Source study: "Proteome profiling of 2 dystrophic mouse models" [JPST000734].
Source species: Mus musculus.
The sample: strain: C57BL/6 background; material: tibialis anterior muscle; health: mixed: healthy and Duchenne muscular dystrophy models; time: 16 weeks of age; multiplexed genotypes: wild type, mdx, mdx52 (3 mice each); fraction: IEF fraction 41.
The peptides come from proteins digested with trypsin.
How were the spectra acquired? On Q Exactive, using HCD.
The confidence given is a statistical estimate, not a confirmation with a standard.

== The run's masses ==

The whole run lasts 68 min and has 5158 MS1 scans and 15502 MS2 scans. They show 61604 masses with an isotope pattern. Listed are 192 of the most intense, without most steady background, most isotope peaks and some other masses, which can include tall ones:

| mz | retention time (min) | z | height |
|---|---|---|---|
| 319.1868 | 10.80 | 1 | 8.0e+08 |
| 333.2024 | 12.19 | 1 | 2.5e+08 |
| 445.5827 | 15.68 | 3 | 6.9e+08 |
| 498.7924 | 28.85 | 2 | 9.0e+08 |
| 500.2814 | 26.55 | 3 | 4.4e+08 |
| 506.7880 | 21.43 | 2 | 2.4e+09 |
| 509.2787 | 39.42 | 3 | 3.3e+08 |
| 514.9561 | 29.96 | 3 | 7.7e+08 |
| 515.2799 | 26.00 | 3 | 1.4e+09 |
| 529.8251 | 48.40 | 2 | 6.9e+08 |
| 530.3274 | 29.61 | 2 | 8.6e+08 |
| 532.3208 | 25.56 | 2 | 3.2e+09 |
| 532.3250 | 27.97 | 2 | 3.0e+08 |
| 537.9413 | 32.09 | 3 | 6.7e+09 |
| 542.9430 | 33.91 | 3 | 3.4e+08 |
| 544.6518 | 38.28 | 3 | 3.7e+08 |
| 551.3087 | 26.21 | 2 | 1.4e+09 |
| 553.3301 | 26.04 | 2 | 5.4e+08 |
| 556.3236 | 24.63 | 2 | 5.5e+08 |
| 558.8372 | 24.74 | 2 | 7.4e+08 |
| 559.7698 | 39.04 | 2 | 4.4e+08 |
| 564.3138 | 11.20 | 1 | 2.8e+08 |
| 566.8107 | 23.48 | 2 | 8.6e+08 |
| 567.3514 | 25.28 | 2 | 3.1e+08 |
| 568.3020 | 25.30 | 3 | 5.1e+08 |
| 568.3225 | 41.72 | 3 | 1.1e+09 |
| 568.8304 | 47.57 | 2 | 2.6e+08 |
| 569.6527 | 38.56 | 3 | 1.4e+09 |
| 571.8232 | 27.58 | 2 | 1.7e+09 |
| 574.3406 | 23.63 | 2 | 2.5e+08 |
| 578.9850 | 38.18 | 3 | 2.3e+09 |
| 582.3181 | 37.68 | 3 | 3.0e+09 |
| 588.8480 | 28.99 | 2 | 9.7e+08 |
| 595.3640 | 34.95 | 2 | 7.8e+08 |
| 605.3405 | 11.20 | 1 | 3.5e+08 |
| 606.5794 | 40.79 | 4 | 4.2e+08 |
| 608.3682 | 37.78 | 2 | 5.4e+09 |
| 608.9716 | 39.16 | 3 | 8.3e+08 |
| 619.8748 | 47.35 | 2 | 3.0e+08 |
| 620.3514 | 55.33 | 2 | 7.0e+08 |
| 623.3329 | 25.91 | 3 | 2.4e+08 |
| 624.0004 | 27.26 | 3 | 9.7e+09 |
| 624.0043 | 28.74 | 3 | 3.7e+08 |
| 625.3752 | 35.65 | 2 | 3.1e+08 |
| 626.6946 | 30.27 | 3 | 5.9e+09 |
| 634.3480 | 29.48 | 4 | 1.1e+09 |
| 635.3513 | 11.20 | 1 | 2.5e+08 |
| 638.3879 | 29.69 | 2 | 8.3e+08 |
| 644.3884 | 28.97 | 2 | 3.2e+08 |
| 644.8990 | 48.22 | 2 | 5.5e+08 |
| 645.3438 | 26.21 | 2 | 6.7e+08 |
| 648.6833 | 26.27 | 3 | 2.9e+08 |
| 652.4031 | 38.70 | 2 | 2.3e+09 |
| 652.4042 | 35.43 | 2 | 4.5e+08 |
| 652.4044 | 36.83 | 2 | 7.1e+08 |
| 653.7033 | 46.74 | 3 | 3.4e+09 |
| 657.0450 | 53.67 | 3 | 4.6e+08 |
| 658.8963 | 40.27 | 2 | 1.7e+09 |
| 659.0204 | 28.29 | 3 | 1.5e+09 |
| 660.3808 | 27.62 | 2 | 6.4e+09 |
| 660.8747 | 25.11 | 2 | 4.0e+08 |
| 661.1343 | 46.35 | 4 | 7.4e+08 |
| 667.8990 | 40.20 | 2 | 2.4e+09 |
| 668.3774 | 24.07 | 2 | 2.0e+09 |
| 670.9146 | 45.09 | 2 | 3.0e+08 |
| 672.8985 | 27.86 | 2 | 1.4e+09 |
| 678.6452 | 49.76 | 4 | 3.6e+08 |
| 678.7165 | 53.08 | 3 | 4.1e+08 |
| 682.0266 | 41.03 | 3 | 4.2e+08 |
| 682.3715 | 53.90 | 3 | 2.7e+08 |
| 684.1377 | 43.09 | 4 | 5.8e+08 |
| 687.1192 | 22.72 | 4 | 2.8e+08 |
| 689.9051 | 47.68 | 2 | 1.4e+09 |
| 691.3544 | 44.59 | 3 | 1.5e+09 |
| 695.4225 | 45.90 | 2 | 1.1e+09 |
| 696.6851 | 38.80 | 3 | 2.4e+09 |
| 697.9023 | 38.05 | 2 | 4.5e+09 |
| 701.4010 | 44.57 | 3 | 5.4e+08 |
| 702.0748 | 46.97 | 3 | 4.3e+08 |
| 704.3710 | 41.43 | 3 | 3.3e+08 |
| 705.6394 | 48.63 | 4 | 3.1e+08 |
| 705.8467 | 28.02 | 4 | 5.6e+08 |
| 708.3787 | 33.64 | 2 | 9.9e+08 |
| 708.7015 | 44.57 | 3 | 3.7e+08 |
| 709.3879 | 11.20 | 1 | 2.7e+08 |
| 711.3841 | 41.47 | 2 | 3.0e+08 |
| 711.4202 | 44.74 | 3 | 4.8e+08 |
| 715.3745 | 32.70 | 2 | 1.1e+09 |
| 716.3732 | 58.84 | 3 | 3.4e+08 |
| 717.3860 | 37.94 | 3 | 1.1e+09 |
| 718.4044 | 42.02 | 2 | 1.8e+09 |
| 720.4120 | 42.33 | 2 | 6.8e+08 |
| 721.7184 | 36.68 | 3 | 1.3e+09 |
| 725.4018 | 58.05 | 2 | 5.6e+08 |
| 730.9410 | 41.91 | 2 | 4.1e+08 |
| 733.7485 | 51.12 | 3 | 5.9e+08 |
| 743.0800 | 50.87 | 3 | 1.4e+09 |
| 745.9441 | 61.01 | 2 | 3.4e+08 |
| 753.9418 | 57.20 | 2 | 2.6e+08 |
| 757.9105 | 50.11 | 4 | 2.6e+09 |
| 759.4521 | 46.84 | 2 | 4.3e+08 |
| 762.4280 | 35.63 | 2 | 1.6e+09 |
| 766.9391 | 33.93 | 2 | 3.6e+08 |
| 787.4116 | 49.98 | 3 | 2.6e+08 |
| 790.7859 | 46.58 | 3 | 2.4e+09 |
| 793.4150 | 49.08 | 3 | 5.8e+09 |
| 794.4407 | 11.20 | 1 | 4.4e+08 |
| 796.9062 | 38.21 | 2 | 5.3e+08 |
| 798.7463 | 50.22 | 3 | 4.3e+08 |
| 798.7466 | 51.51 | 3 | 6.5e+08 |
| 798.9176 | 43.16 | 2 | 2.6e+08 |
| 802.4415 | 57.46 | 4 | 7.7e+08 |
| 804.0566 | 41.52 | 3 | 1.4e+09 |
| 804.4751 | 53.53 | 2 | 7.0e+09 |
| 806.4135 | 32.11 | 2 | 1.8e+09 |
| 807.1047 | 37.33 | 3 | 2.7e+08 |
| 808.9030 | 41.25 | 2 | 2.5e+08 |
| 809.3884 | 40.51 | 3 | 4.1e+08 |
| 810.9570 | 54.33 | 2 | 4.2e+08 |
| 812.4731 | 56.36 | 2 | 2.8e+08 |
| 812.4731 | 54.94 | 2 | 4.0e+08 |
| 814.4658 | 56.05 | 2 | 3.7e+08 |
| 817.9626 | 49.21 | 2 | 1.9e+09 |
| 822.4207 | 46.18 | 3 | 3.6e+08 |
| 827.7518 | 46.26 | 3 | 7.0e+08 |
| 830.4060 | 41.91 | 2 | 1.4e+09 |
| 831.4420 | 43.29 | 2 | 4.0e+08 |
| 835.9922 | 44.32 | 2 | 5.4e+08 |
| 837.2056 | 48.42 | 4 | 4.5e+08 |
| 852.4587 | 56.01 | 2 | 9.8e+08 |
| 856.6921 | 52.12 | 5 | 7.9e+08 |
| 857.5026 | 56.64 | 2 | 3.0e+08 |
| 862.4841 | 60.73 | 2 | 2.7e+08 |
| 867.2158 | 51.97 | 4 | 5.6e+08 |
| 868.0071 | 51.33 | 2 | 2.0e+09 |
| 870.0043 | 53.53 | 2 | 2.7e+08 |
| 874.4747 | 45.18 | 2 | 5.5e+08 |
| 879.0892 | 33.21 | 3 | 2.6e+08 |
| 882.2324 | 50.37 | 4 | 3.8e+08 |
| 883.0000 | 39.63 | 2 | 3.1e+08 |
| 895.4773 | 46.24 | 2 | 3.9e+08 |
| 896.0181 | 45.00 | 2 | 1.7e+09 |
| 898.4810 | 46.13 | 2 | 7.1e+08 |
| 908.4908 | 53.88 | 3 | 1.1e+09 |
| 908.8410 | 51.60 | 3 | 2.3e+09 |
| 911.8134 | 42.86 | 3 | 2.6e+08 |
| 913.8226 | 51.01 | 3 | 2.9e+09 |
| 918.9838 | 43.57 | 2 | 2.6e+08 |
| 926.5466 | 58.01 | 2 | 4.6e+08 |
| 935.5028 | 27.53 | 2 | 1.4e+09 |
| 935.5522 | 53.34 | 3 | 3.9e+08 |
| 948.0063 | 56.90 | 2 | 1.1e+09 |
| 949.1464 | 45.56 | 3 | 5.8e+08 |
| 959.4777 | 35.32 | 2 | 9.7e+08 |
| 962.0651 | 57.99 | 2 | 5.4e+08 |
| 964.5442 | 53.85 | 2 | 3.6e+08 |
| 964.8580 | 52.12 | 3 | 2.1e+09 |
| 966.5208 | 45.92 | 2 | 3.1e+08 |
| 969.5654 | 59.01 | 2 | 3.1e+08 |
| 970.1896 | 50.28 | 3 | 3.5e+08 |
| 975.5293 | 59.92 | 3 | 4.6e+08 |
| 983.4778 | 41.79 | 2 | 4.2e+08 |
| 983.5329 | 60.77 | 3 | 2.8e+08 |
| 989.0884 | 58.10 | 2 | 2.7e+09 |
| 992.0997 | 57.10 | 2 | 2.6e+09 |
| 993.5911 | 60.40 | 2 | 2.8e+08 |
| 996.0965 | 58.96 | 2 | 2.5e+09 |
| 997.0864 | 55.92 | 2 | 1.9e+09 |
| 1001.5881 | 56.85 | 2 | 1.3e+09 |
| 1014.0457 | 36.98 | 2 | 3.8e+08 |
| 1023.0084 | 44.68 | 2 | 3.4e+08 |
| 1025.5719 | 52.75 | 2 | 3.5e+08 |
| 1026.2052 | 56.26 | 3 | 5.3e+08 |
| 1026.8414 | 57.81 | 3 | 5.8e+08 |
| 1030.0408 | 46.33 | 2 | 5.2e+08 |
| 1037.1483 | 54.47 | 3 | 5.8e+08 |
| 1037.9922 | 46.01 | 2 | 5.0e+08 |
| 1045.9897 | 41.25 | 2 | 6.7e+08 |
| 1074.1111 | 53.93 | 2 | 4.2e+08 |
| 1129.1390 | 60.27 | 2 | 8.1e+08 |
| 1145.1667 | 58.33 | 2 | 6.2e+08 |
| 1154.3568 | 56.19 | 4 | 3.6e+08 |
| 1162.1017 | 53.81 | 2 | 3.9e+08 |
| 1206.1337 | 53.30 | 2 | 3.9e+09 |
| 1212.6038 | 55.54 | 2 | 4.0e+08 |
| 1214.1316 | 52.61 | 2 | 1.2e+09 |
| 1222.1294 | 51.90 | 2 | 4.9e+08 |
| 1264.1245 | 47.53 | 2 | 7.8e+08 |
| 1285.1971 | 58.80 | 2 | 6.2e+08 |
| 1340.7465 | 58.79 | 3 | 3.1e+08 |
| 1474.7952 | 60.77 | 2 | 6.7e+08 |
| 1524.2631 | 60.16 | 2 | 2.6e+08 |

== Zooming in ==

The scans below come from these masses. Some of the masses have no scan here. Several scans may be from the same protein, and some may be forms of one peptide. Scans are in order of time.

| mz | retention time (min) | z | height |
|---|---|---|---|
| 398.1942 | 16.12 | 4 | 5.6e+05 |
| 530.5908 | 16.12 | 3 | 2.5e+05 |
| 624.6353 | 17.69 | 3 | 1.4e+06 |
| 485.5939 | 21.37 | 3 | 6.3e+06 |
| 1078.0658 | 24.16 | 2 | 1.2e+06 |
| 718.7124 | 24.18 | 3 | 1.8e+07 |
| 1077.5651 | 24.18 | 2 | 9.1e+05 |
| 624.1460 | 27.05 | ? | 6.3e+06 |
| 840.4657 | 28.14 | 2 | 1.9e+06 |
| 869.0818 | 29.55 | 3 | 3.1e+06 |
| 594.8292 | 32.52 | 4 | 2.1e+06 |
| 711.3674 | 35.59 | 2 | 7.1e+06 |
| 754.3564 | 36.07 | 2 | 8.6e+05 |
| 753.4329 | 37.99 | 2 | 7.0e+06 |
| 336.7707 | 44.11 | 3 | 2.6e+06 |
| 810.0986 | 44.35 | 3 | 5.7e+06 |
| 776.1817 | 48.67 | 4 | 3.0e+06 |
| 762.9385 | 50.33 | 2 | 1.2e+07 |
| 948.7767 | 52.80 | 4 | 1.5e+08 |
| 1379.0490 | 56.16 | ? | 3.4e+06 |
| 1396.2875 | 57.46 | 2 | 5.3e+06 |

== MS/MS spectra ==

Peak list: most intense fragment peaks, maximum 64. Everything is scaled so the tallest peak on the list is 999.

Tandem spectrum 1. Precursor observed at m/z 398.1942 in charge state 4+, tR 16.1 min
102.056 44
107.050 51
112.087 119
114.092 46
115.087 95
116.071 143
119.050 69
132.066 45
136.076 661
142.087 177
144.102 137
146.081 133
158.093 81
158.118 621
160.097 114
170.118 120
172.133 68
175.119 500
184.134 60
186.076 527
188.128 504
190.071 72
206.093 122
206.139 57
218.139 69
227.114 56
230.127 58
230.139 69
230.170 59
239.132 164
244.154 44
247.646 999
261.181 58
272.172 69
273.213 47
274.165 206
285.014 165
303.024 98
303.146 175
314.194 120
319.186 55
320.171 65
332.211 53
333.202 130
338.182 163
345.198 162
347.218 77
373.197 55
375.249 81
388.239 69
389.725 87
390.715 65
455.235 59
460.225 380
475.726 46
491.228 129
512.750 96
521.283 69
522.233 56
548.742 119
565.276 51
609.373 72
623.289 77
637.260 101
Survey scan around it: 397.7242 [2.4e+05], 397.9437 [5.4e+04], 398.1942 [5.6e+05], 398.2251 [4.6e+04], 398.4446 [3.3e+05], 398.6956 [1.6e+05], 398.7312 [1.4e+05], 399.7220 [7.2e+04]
Explained peaks:
mz,ion
247.646,y3++
136.076,imm Y
175.119,y1
460.225,b2
239.132,y3-NH3++
345.198,b1
491.228,b6++
314.194,y2-NH3
112.087,imm R-NH3
548.742,b7++
158.093,y1-NH3
623.289,b3
230.170,tag ion
522.233,internal DYSR
475.726,y7-NH3++
Candidates:
- [+229.1629]-DDYSRDDYRR | very high

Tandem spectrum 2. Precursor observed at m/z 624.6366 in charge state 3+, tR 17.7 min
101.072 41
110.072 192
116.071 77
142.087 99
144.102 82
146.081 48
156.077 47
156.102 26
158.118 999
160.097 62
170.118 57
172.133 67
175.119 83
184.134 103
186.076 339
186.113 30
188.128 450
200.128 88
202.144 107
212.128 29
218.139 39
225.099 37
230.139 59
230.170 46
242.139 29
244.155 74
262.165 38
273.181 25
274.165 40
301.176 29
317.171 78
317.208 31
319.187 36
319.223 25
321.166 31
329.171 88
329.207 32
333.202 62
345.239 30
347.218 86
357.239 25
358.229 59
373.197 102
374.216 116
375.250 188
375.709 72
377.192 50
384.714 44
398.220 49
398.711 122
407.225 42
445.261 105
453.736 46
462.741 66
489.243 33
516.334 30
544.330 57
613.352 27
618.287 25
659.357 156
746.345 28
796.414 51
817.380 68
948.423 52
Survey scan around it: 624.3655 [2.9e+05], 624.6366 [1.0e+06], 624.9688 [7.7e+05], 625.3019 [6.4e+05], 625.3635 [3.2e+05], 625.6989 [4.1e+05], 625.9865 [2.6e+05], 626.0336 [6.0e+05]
Explained peaks:
mz,ion
110.072,imm H
659.357,b4
398.711,b5++
374.216,y3
445.261,b2
175.119,y1
817.380,y7
462.741,b6++
358.229,b1
544.330,b3
948.423,y8
796.414,b5
230.170,tag ion
453.736,b6-H2O++
101.072,imm Q
489.243,y4
516.334,a3
746.345,y6
618.287,y5
Candidates:
- [+229.1629]-QSVN[+0.9840]HQMAQEDAQR | very high

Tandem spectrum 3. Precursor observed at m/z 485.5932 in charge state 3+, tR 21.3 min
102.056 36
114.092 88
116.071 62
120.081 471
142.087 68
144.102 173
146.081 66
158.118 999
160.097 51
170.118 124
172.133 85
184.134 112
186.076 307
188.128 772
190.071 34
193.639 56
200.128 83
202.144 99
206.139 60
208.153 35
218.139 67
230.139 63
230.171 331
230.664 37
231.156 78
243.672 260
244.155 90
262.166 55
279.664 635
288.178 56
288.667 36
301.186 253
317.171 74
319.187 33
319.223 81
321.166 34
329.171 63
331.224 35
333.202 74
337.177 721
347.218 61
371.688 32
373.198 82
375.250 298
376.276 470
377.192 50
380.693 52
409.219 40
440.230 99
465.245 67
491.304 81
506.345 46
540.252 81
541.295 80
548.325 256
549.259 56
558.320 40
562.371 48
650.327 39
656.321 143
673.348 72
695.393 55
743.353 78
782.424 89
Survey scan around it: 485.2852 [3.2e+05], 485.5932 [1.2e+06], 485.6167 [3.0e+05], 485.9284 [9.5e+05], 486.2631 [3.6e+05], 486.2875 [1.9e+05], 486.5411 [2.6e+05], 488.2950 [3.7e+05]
Explained peaks:
mz,ion
337.177,b4++
279.664,b3++
120.081,imm F
376.276,y1
230.171,tag ion
548.325,y3
656.321,b4-NH3
782.424,y5
540.252,b8++
491.304,y2
541.295,b3-NH3
743.353,b5-NH3
673.348,b4
193.639,b1++
695.393,y4
380.693,b5++
558.320,b3
371.688,b5-H2O++
Candidates:
- [+229.1629]-RGDDSFGDK[+229.1629] | very high

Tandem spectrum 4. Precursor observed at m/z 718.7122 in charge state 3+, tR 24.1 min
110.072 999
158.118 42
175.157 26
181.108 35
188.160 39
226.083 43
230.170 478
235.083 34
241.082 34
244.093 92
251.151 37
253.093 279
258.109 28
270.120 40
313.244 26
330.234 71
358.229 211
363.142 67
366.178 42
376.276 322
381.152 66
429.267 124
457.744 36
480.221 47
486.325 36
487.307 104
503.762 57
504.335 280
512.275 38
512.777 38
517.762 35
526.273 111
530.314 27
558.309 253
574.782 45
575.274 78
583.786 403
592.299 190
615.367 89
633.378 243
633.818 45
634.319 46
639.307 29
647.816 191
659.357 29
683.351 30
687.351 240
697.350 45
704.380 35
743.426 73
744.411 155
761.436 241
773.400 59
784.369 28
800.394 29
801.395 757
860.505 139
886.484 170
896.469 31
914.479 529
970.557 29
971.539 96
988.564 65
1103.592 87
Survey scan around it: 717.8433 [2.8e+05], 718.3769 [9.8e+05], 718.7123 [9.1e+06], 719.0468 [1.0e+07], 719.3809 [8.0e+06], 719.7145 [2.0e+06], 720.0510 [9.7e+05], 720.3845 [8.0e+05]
Explained peaks:
mz,ion
110.072,imm H
801.395,b5
914.479,b6
230.170,tag ion
583.786,b8++
376.276,y1
504.335,y2
253.093,internal HD
558.309,b3
633.378,y3
761.436,y4
687.351,b4
358.229,b1
647.816,b9++
886.484,a6
744.411,y4-NH3
860.505,y5
429.267,b2
526.273,b7++
487.307,y2-NH3
971.539,y6-NH3
244.093,internal EN
615.367,y3-H2O
1103.592,y7
575.274,b8-NH3++
743.426,y4-H2O
330.234,a1
381.152,internal HDQ
988.564,y6
773.400,a5
480.221,internal NLHD
574.782,b8-H2O++
697.350,b10++
226.083,internal EN-H2O
366.178,internal LHD
251.151,internal LH
486.325,y2-H2O
517.762,b7-NH3++
896.469,b6-H2O
659.357,a4
970.557,y6-H2O
639.307,b9-NH3++
258.109,internal QE
784.369,b5-NH3
530.314,a3
Candidates:
- [+229.1629]-QAEENLHDQVQEQK[+229.1629] | very high

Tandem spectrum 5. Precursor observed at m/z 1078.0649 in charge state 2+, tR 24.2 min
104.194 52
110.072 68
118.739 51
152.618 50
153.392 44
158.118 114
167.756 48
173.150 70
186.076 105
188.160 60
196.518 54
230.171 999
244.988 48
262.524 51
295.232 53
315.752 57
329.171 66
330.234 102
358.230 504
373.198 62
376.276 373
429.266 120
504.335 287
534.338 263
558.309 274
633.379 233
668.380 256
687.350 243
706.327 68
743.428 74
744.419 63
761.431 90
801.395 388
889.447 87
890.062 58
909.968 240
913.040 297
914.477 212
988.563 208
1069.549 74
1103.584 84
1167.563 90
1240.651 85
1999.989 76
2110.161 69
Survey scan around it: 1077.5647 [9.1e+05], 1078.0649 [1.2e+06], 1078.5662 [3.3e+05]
Explained peaks:
mz,ion
230.171,tag ion
358.230,b1
801.395,b5
376.276,y1
504.335,y2
558.309,b3
687.350,b4
633.379,y3
914.477,b6
988.563,y6
429.266,b2
330.234,a1
761.431,y4
1240.651,y8
1103.584,y7
743.428,y4-H2O
110.072,imm H
Candidates:
- [+229.1629]-QAEENLHDQVQEQK[+229.1629] isolated at M+1 | very high

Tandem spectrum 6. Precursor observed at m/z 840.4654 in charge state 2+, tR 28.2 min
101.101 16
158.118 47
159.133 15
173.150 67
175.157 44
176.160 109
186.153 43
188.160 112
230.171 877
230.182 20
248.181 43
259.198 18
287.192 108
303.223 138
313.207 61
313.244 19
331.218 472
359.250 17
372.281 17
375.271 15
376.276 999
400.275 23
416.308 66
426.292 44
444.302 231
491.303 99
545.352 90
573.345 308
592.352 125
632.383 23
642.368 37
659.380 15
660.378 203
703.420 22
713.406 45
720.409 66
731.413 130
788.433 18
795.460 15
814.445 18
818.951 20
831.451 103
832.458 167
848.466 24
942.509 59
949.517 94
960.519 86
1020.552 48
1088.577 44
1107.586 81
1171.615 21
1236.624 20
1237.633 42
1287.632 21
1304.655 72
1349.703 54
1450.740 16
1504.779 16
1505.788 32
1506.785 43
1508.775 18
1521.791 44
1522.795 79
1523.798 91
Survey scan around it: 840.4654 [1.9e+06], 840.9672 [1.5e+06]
Explained peaks:
mz,ion
376.276,y1
230.171,tag ion
331.218,b1
573.345,b3
444.302,b2
660.378,b4
832.458,b6
303.223,a1
731.413,b5
592.352,y3
831.451,parent-H2O++
491.303,y2
949.517,y6
545.352,a3
960.519,b7
1107.586,y8
1304.655,b10
416.308,a2
720.409,y4
942.509,b7-H2O
1349.703,y10
1020.552,y7
713.406,b5-H2O
1088.577,b8
426.292,b2-H2O
642.368,b4-H2O
848.466,y5
632.383,a4
703.420,a5
1171.615,b9-H2O
1287.632,b10-NH3
1236.624,y9
814.445,b6-H2O
359.250,y1-NH3
Candidates:
- [+229.1629]-TIESATQQTDK[+229.1629] | very high

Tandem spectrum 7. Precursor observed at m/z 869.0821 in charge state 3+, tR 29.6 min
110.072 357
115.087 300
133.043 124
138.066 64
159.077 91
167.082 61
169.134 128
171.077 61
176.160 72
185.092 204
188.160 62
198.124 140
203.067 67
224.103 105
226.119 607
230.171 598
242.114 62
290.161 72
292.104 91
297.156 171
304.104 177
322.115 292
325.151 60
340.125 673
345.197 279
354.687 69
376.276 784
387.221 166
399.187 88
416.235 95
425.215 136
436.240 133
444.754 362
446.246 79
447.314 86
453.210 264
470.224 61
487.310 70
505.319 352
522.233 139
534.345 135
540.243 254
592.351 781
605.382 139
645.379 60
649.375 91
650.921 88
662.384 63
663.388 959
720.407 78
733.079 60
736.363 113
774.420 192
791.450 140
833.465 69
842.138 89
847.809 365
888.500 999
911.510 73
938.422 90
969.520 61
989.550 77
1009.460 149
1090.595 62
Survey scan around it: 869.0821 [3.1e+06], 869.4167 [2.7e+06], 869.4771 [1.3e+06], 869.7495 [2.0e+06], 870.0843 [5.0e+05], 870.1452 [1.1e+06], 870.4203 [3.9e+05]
Explained peaks:
mz,ion
888.500,y6
663.388,y4
376.276,y1
592.351,y3
340.125,b3
226.119,internal PQ
230.171,tag ion
444.754,y6++
110.072,imm H
505.319,y2
322.115,b3-H2O
453.210,b4
540.243,b5
185.092,internal SP
774.420,y5-NH3
297.156,internal PQA
387.221,y5-H2O++
1009.460,b10
791.450,y5
198.124,internal PQ-CO
522.233,b5-H2O
425.215,a4
436.240,y6-NH3++
133.043,imm C(cam)
736.363,b7
159.077,internal TG
938.422,b9
399.187,internal PVSD
989.550,y7
487.310,y2-H2O
203.067,b2
1090.595,y8
167.082,internal SP-H2O
470.224,internal PVSDA
645.379,y4-H2O
Candidates:
- DSHISPVSDAC[+57.0215]STGTTTPQASEK[+229.1629] | very high

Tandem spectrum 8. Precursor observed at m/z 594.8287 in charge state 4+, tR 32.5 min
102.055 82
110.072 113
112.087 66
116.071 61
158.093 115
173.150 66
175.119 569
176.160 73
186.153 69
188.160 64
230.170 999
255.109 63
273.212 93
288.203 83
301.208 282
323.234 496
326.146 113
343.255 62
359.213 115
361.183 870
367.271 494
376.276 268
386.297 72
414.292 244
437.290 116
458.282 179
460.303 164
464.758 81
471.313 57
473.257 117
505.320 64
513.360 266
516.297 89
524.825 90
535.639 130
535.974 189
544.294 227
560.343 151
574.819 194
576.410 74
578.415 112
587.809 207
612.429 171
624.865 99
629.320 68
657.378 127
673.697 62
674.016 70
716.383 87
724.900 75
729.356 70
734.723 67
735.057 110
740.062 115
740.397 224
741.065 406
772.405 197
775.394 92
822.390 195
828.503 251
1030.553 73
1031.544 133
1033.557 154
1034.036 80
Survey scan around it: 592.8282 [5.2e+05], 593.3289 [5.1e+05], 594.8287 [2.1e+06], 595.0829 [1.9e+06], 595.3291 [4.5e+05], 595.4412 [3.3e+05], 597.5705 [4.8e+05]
Explained peaks: no ion series assigned
Candidates: no peptide assigned

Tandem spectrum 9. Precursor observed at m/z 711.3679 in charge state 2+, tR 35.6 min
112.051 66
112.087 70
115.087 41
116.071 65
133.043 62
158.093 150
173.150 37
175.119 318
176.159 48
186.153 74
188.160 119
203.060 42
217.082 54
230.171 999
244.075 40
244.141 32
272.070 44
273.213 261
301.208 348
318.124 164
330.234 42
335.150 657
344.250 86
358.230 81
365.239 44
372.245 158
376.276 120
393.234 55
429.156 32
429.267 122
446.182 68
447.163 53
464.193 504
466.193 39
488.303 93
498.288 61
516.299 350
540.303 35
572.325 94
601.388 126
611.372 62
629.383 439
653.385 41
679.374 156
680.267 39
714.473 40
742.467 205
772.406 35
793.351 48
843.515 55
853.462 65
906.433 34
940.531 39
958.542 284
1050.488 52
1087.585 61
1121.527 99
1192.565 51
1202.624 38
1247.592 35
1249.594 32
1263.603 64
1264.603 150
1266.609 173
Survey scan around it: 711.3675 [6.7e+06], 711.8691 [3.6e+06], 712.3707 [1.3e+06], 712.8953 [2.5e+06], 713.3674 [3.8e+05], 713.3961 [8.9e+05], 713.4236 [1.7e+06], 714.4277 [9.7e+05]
Explained peaks:
mz,ion
230.171,tag ion
335.150,y2
464.193,y3
629.383,b5
516.299,b4
301.208,b1
175.119,y1
958.542,b8
273.213,a1
742.467,b6
318.124,y2-NH3
372.245,b2
158.093,y1-NH3
601.388,a5
429.267,b3
1121.527,y10
488.303,a4
344.250,a2
112.087,imm R-NH3
446.182,y3-H2O
611.372,b5-H2O
133.043,imm C(cam)
1087.585,b9
498.288,b4-H2O
843.515,b7
217.082,internal TD
447.163,y3-NH3
1050.488,y9
793.351,y6
714.473,a6
940.531,b8-H2O
680.267,y5
906.433,y7
Candidates:
- [+229.1629]-AAGSLLTDEC[+57.0215]R | very high

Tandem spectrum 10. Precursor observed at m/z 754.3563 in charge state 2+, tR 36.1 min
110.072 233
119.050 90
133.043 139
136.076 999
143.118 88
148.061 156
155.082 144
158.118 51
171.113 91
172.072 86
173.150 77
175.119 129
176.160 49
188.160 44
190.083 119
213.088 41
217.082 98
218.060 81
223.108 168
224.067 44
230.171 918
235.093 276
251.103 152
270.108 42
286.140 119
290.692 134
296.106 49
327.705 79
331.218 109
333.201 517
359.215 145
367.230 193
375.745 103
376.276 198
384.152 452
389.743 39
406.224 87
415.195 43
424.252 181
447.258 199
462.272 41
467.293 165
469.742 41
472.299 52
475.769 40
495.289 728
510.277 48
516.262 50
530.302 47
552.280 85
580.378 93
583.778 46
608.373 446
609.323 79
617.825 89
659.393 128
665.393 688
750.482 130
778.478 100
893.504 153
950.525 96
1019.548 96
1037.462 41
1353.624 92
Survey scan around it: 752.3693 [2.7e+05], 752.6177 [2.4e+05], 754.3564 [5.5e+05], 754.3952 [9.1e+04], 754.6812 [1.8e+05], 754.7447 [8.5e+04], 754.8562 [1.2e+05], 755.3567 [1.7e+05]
Explained peaks:
mz,ion
136.076,imm Y
230.171,tag ion
495.289,b3
665.393,b5
608.373,b4
235.093,y2
110.072,imm H
447.258,b7++
367.230,b1
424.252,b2
223.108,internal YS-CO
467.293,a3
148.061,y1
893.504,b7
251.103,internal YS
133.043,imm C(cam)
750.482,a6
286.140,internal GLD
778.478,b6
217.082,y2-H2O
950.525,b8
580.378,a4
171.113,internal IG
143.118,internal IG-CO
218.060,internal GC[+57.0215]
475.769,b8++
389.743,b6++
Candidates:
- [+229.1629]-HGAIGLDGC[+57.0215]YSE | very high

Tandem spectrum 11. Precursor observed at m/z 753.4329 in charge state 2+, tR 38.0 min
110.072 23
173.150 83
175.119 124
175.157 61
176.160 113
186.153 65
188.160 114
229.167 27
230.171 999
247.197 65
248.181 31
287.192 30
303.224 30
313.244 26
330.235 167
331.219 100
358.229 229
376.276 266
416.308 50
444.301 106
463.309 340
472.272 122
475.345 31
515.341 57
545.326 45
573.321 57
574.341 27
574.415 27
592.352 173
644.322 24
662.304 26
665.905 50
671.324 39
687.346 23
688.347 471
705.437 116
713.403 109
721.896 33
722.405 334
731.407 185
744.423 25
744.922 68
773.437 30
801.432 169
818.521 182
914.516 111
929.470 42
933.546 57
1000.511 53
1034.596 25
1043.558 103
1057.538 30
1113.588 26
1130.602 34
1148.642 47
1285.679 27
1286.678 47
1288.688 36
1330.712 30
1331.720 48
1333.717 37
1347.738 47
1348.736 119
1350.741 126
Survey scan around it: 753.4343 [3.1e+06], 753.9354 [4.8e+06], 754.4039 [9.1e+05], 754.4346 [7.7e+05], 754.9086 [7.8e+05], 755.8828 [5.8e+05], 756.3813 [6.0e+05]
Explained peaks:
mz,ion
230.171,tag ion
688.347,b4
463.309,y2
376.276,y1
358.229,b1
818.521,y5
592.352,y3
801.432,b5
330.235,a1
472.272,b2
705.437,y4
914.516,b6
1043.558,b7
744.922,parent-NH3++
933.546,y6
573.321,b3
1148.642,y8
545.326,a3
671.324,b4-NH3
1130.602,b8
773.437,a5
574.341,y3-H2O
1034.596,y7
744.423,parent-H2O++
Candidates:
- [+229.1629]-QNTDLLESK[+229.1629] | very high

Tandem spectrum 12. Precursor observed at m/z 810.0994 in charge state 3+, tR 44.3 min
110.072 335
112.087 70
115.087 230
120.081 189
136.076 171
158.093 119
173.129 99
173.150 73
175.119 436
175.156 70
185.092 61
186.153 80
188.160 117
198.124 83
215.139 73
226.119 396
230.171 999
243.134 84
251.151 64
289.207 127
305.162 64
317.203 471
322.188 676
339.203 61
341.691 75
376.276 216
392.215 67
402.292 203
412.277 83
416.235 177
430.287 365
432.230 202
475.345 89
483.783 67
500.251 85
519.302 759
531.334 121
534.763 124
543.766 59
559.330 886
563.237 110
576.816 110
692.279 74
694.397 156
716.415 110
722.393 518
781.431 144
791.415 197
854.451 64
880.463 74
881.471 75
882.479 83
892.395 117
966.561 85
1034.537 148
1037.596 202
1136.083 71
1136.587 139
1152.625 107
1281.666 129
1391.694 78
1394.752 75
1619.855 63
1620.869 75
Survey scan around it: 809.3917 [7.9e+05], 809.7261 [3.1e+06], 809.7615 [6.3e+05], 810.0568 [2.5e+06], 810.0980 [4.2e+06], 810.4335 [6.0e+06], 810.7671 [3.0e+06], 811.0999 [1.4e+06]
Explained peaks:
mz,ion
230.171,tag ion
559.330,b3
519.302,y7++
322.188,y2
722.393,b4
317.203,b1
175.119,y1
226.119,y3++
430.287,b2
402.292,a2
1037.596,y7
791.415,b5-H2O
120.081,imm F
136.076,imm Y
694.397,a4
1034.537,b7
1281.666,y9
289.207,a1
531.334,a3
158.093,y1-NH3
576.816,y8++
1152.625,y8
966.561,y6
243.134,internal IE
412.277,b2-H2O
1391.694,b10
1620.869,y12 M+1
1394.752,y10
215.139,internal IE-CO
112.087,imm R-NH3
483.783,y6++
305.162,y2-NH3
1619.855,y12
339.203,internal PQL
185.092,internal SP
Candidates:
- [+229.1629]-SIEYSPQLEDASAK[+229.1629]EFR | very high

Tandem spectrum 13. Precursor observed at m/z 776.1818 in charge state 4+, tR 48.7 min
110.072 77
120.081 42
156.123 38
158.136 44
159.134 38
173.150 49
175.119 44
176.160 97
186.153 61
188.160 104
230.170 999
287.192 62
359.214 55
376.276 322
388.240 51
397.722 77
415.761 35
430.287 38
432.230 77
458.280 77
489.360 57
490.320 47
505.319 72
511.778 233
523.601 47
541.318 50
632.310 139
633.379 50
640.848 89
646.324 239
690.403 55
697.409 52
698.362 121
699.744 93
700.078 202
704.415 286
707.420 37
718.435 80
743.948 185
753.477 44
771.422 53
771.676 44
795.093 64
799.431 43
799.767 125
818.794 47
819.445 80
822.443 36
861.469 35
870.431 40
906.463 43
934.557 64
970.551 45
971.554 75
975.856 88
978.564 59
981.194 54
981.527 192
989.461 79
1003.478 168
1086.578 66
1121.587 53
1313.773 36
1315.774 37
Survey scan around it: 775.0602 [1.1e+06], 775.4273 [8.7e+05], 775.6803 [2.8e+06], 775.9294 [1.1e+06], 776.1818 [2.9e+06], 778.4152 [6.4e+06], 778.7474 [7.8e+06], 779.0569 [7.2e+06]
Explained peaks:
mz,ion
230.170,tag ion
376.276,y1
704.415,y4
1003.478,b7
632.310,b4
819.445,y5
505.319,y2
287.192,b1
388.240,b2
633.379,y3
771.676,parent-H2O++++
Candidates:
- [+229.1629]-GTEDEVE[+14.0157]K[+229.1629]YSESVK[+229.1629]DAQEK[+229.1629] | very low
- [+229.1629]-GTEDE[+14.0157]VEK[+229.1629]YSESVK[+229.1629]DAQEK[+229.1629] | very low
- [+229.1629]-GTE[+14.0157]DEVEK[+229.1629]YSESVK[+229.1629]DAQEK[+229.1629] | very low
- [+229.1629]-GTEDEVEK[+229.1629]YSE[+14.0157]SVK[+229.1629]DAQEK[+229.1629] | very low
The peaks do not settle the modification site.

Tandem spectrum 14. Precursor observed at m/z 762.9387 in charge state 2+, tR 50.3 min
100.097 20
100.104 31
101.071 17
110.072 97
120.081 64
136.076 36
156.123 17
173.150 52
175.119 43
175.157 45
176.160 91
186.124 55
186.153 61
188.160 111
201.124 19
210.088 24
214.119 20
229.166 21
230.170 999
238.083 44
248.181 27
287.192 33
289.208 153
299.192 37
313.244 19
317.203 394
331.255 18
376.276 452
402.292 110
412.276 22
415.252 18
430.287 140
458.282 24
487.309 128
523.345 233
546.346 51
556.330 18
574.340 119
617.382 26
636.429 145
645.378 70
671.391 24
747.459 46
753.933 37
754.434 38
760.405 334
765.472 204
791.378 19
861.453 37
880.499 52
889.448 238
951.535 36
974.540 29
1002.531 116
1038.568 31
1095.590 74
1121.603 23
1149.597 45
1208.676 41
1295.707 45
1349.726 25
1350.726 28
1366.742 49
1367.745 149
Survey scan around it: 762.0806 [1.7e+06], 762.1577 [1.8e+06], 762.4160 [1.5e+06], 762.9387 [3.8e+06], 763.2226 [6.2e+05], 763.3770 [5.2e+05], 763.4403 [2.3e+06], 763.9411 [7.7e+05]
Explained peaks:
mz,ion
230.170,tag ion
376.276,y1
317.203,b1
760.405,b6
889.448,b7
523.345,y2
765.472,y4
289.208,a1
636.429,y3
430.287,b2
487.309,b3
574.340,b4
1002.531,b8
402.292,a2
1095.590,y8
645.378,b5
120.081,imm F
880.499,y5
546.346,a4
747.459,y4-H2O
1149.597,b9
1208.676,y9
754.434,parent-H2O++ M+1
861.453,a7
753.933,parent-H2O++
951.535,y6
1038.568,y7
974.540,a8
617.382,a5
1121.603,a9
412.276,b2-H2O
556.330,b4-H2O
Candidates:
- [+229.1629]-SLGSADELFK[+229.1629] | very high

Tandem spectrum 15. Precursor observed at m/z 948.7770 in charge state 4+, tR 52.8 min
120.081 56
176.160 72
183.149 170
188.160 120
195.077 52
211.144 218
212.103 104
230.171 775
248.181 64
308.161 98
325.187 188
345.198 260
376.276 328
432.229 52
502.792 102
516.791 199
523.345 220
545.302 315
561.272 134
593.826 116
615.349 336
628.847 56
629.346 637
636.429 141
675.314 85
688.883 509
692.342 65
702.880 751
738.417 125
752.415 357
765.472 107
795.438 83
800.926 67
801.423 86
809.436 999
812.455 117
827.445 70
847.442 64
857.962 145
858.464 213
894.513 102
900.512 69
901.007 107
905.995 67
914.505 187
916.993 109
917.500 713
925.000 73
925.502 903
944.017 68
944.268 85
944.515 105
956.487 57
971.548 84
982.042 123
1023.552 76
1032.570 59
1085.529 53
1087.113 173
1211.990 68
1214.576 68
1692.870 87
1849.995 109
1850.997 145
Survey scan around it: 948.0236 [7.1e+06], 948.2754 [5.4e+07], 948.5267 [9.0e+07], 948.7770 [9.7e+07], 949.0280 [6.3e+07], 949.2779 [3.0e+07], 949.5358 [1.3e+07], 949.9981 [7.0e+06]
Explained peaks: no ion series assigned
Candidates: no peptide assigned

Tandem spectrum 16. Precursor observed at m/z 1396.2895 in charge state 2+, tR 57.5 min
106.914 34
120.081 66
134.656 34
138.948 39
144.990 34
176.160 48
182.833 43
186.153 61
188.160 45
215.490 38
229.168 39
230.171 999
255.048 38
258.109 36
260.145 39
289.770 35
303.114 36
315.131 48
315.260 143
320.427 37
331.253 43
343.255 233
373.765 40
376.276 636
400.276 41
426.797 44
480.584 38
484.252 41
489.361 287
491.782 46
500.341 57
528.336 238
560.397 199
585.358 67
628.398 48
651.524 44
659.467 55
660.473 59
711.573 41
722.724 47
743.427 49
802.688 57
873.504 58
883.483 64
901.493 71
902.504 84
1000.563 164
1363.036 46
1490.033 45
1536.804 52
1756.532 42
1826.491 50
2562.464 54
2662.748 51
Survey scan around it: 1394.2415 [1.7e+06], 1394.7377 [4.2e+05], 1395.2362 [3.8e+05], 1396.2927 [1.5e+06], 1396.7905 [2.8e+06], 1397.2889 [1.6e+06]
Explained peaks:
mz,ion
230.171,tag ion
376.276,y1
489.361,y2
528.336,b3
343.255,b1
560.397,y3
1000.563,b9
315.260,a1
901.493,b8
585.358,b4
120.081,imm F
883.483,b8-H2O
873.504,a8
500.341,a3
659.467,y4
743.427,b6
315.131,internal GQE
400.276,b2
258.109,internal QE
Candidates:
- [+229.1629]-IGQGASGTVFTATDVALGQEVAIK[+229.1629] | high

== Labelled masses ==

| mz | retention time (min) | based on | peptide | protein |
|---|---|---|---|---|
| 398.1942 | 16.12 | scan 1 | [+229.1629]-DDYSRDDYRR | Eif4b |
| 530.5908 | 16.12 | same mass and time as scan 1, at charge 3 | [+229.1629]-DDYSRDDYRR | Eif4b |
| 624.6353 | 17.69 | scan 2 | [+229.1629]-QSVN[+0.9840]HQMAQEDAQR | Anxa7 |
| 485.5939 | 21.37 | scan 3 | [+229.1629]-RGDDSFGDK[+229.1629] | Eif4b |
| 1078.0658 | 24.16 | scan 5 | [+229.1629]-QAEENLHDQVQEQK[+229.1629] isolated at M+1 | Eea1 |
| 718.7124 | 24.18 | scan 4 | [+229.1629]-QAEENLHDQVQEQK[+229.1629] | Eea1 |
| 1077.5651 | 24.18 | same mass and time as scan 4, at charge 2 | [+229.1629]-QAEENLHDQVQEQK[+229.1629] | Eea1 |
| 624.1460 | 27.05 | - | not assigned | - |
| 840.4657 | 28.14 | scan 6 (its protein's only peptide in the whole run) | [+229.1629]-TIESATQQTDK[+229.1629] | Srp72 (rests on one peptide) |
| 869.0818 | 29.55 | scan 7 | DSHISPVSDAC[+57.0215]STGTTTPQASEK[+229.1629] | Naca |
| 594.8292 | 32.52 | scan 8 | not assigned | - |
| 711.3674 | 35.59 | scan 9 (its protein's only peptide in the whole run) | [+229.1629]-AAGSLLTDEC[+57.0215]R | Macrod1 (rests on one peptide) |
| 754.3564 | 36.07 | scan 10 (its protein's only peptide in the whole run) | [+229.1629]-HGAIGLDGC[+57.0215]YSE | Ankrd52 (rests on one peptide) |
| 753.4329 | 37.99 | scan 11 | [+229.1629]-QNTDLLESK[+229.1629] | Myo18b |
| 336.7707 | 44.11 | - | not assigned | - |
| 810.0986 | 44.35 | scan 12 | [+229.1629]-SIEYSPQLEDASAK[+229.1629]EFR | Hspg2 |
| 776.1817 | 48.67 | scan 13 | [+229.1629]-GTEDEVE[+14.0157]K[+229.1629]YSESVK[+229.1629]DAQEK[+229.1629] (site uncertain) | Tpm2 |
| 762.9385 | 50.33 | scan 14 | [+229.1629]-SLGSADELFK[+229.1629] | Eea1 |
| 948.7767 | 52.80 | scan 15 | not assigned | - |
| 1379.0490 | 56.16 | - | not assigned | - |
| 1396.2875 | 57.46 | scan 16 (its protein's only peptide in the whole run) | [+229.1629]-IGQGASGTVFTATDVALGQEVAIK[+229.1629] | Pak2 (rests on one peptide) |

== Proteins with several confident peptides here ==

- Scans 1 and 3: 2 peptides of Eukaryotic translation initiation factor 4B (Eif4b, Q8BGD9). These scans cover residues 215-223 and 314-323 of its 611 residues.
- Scans 4, 5 and 14: 2 peptides of Early endosome antigen 1 (Eea1, Q8BL66). These scans cover residues 49-58 and 593-606 of its 1411 residues.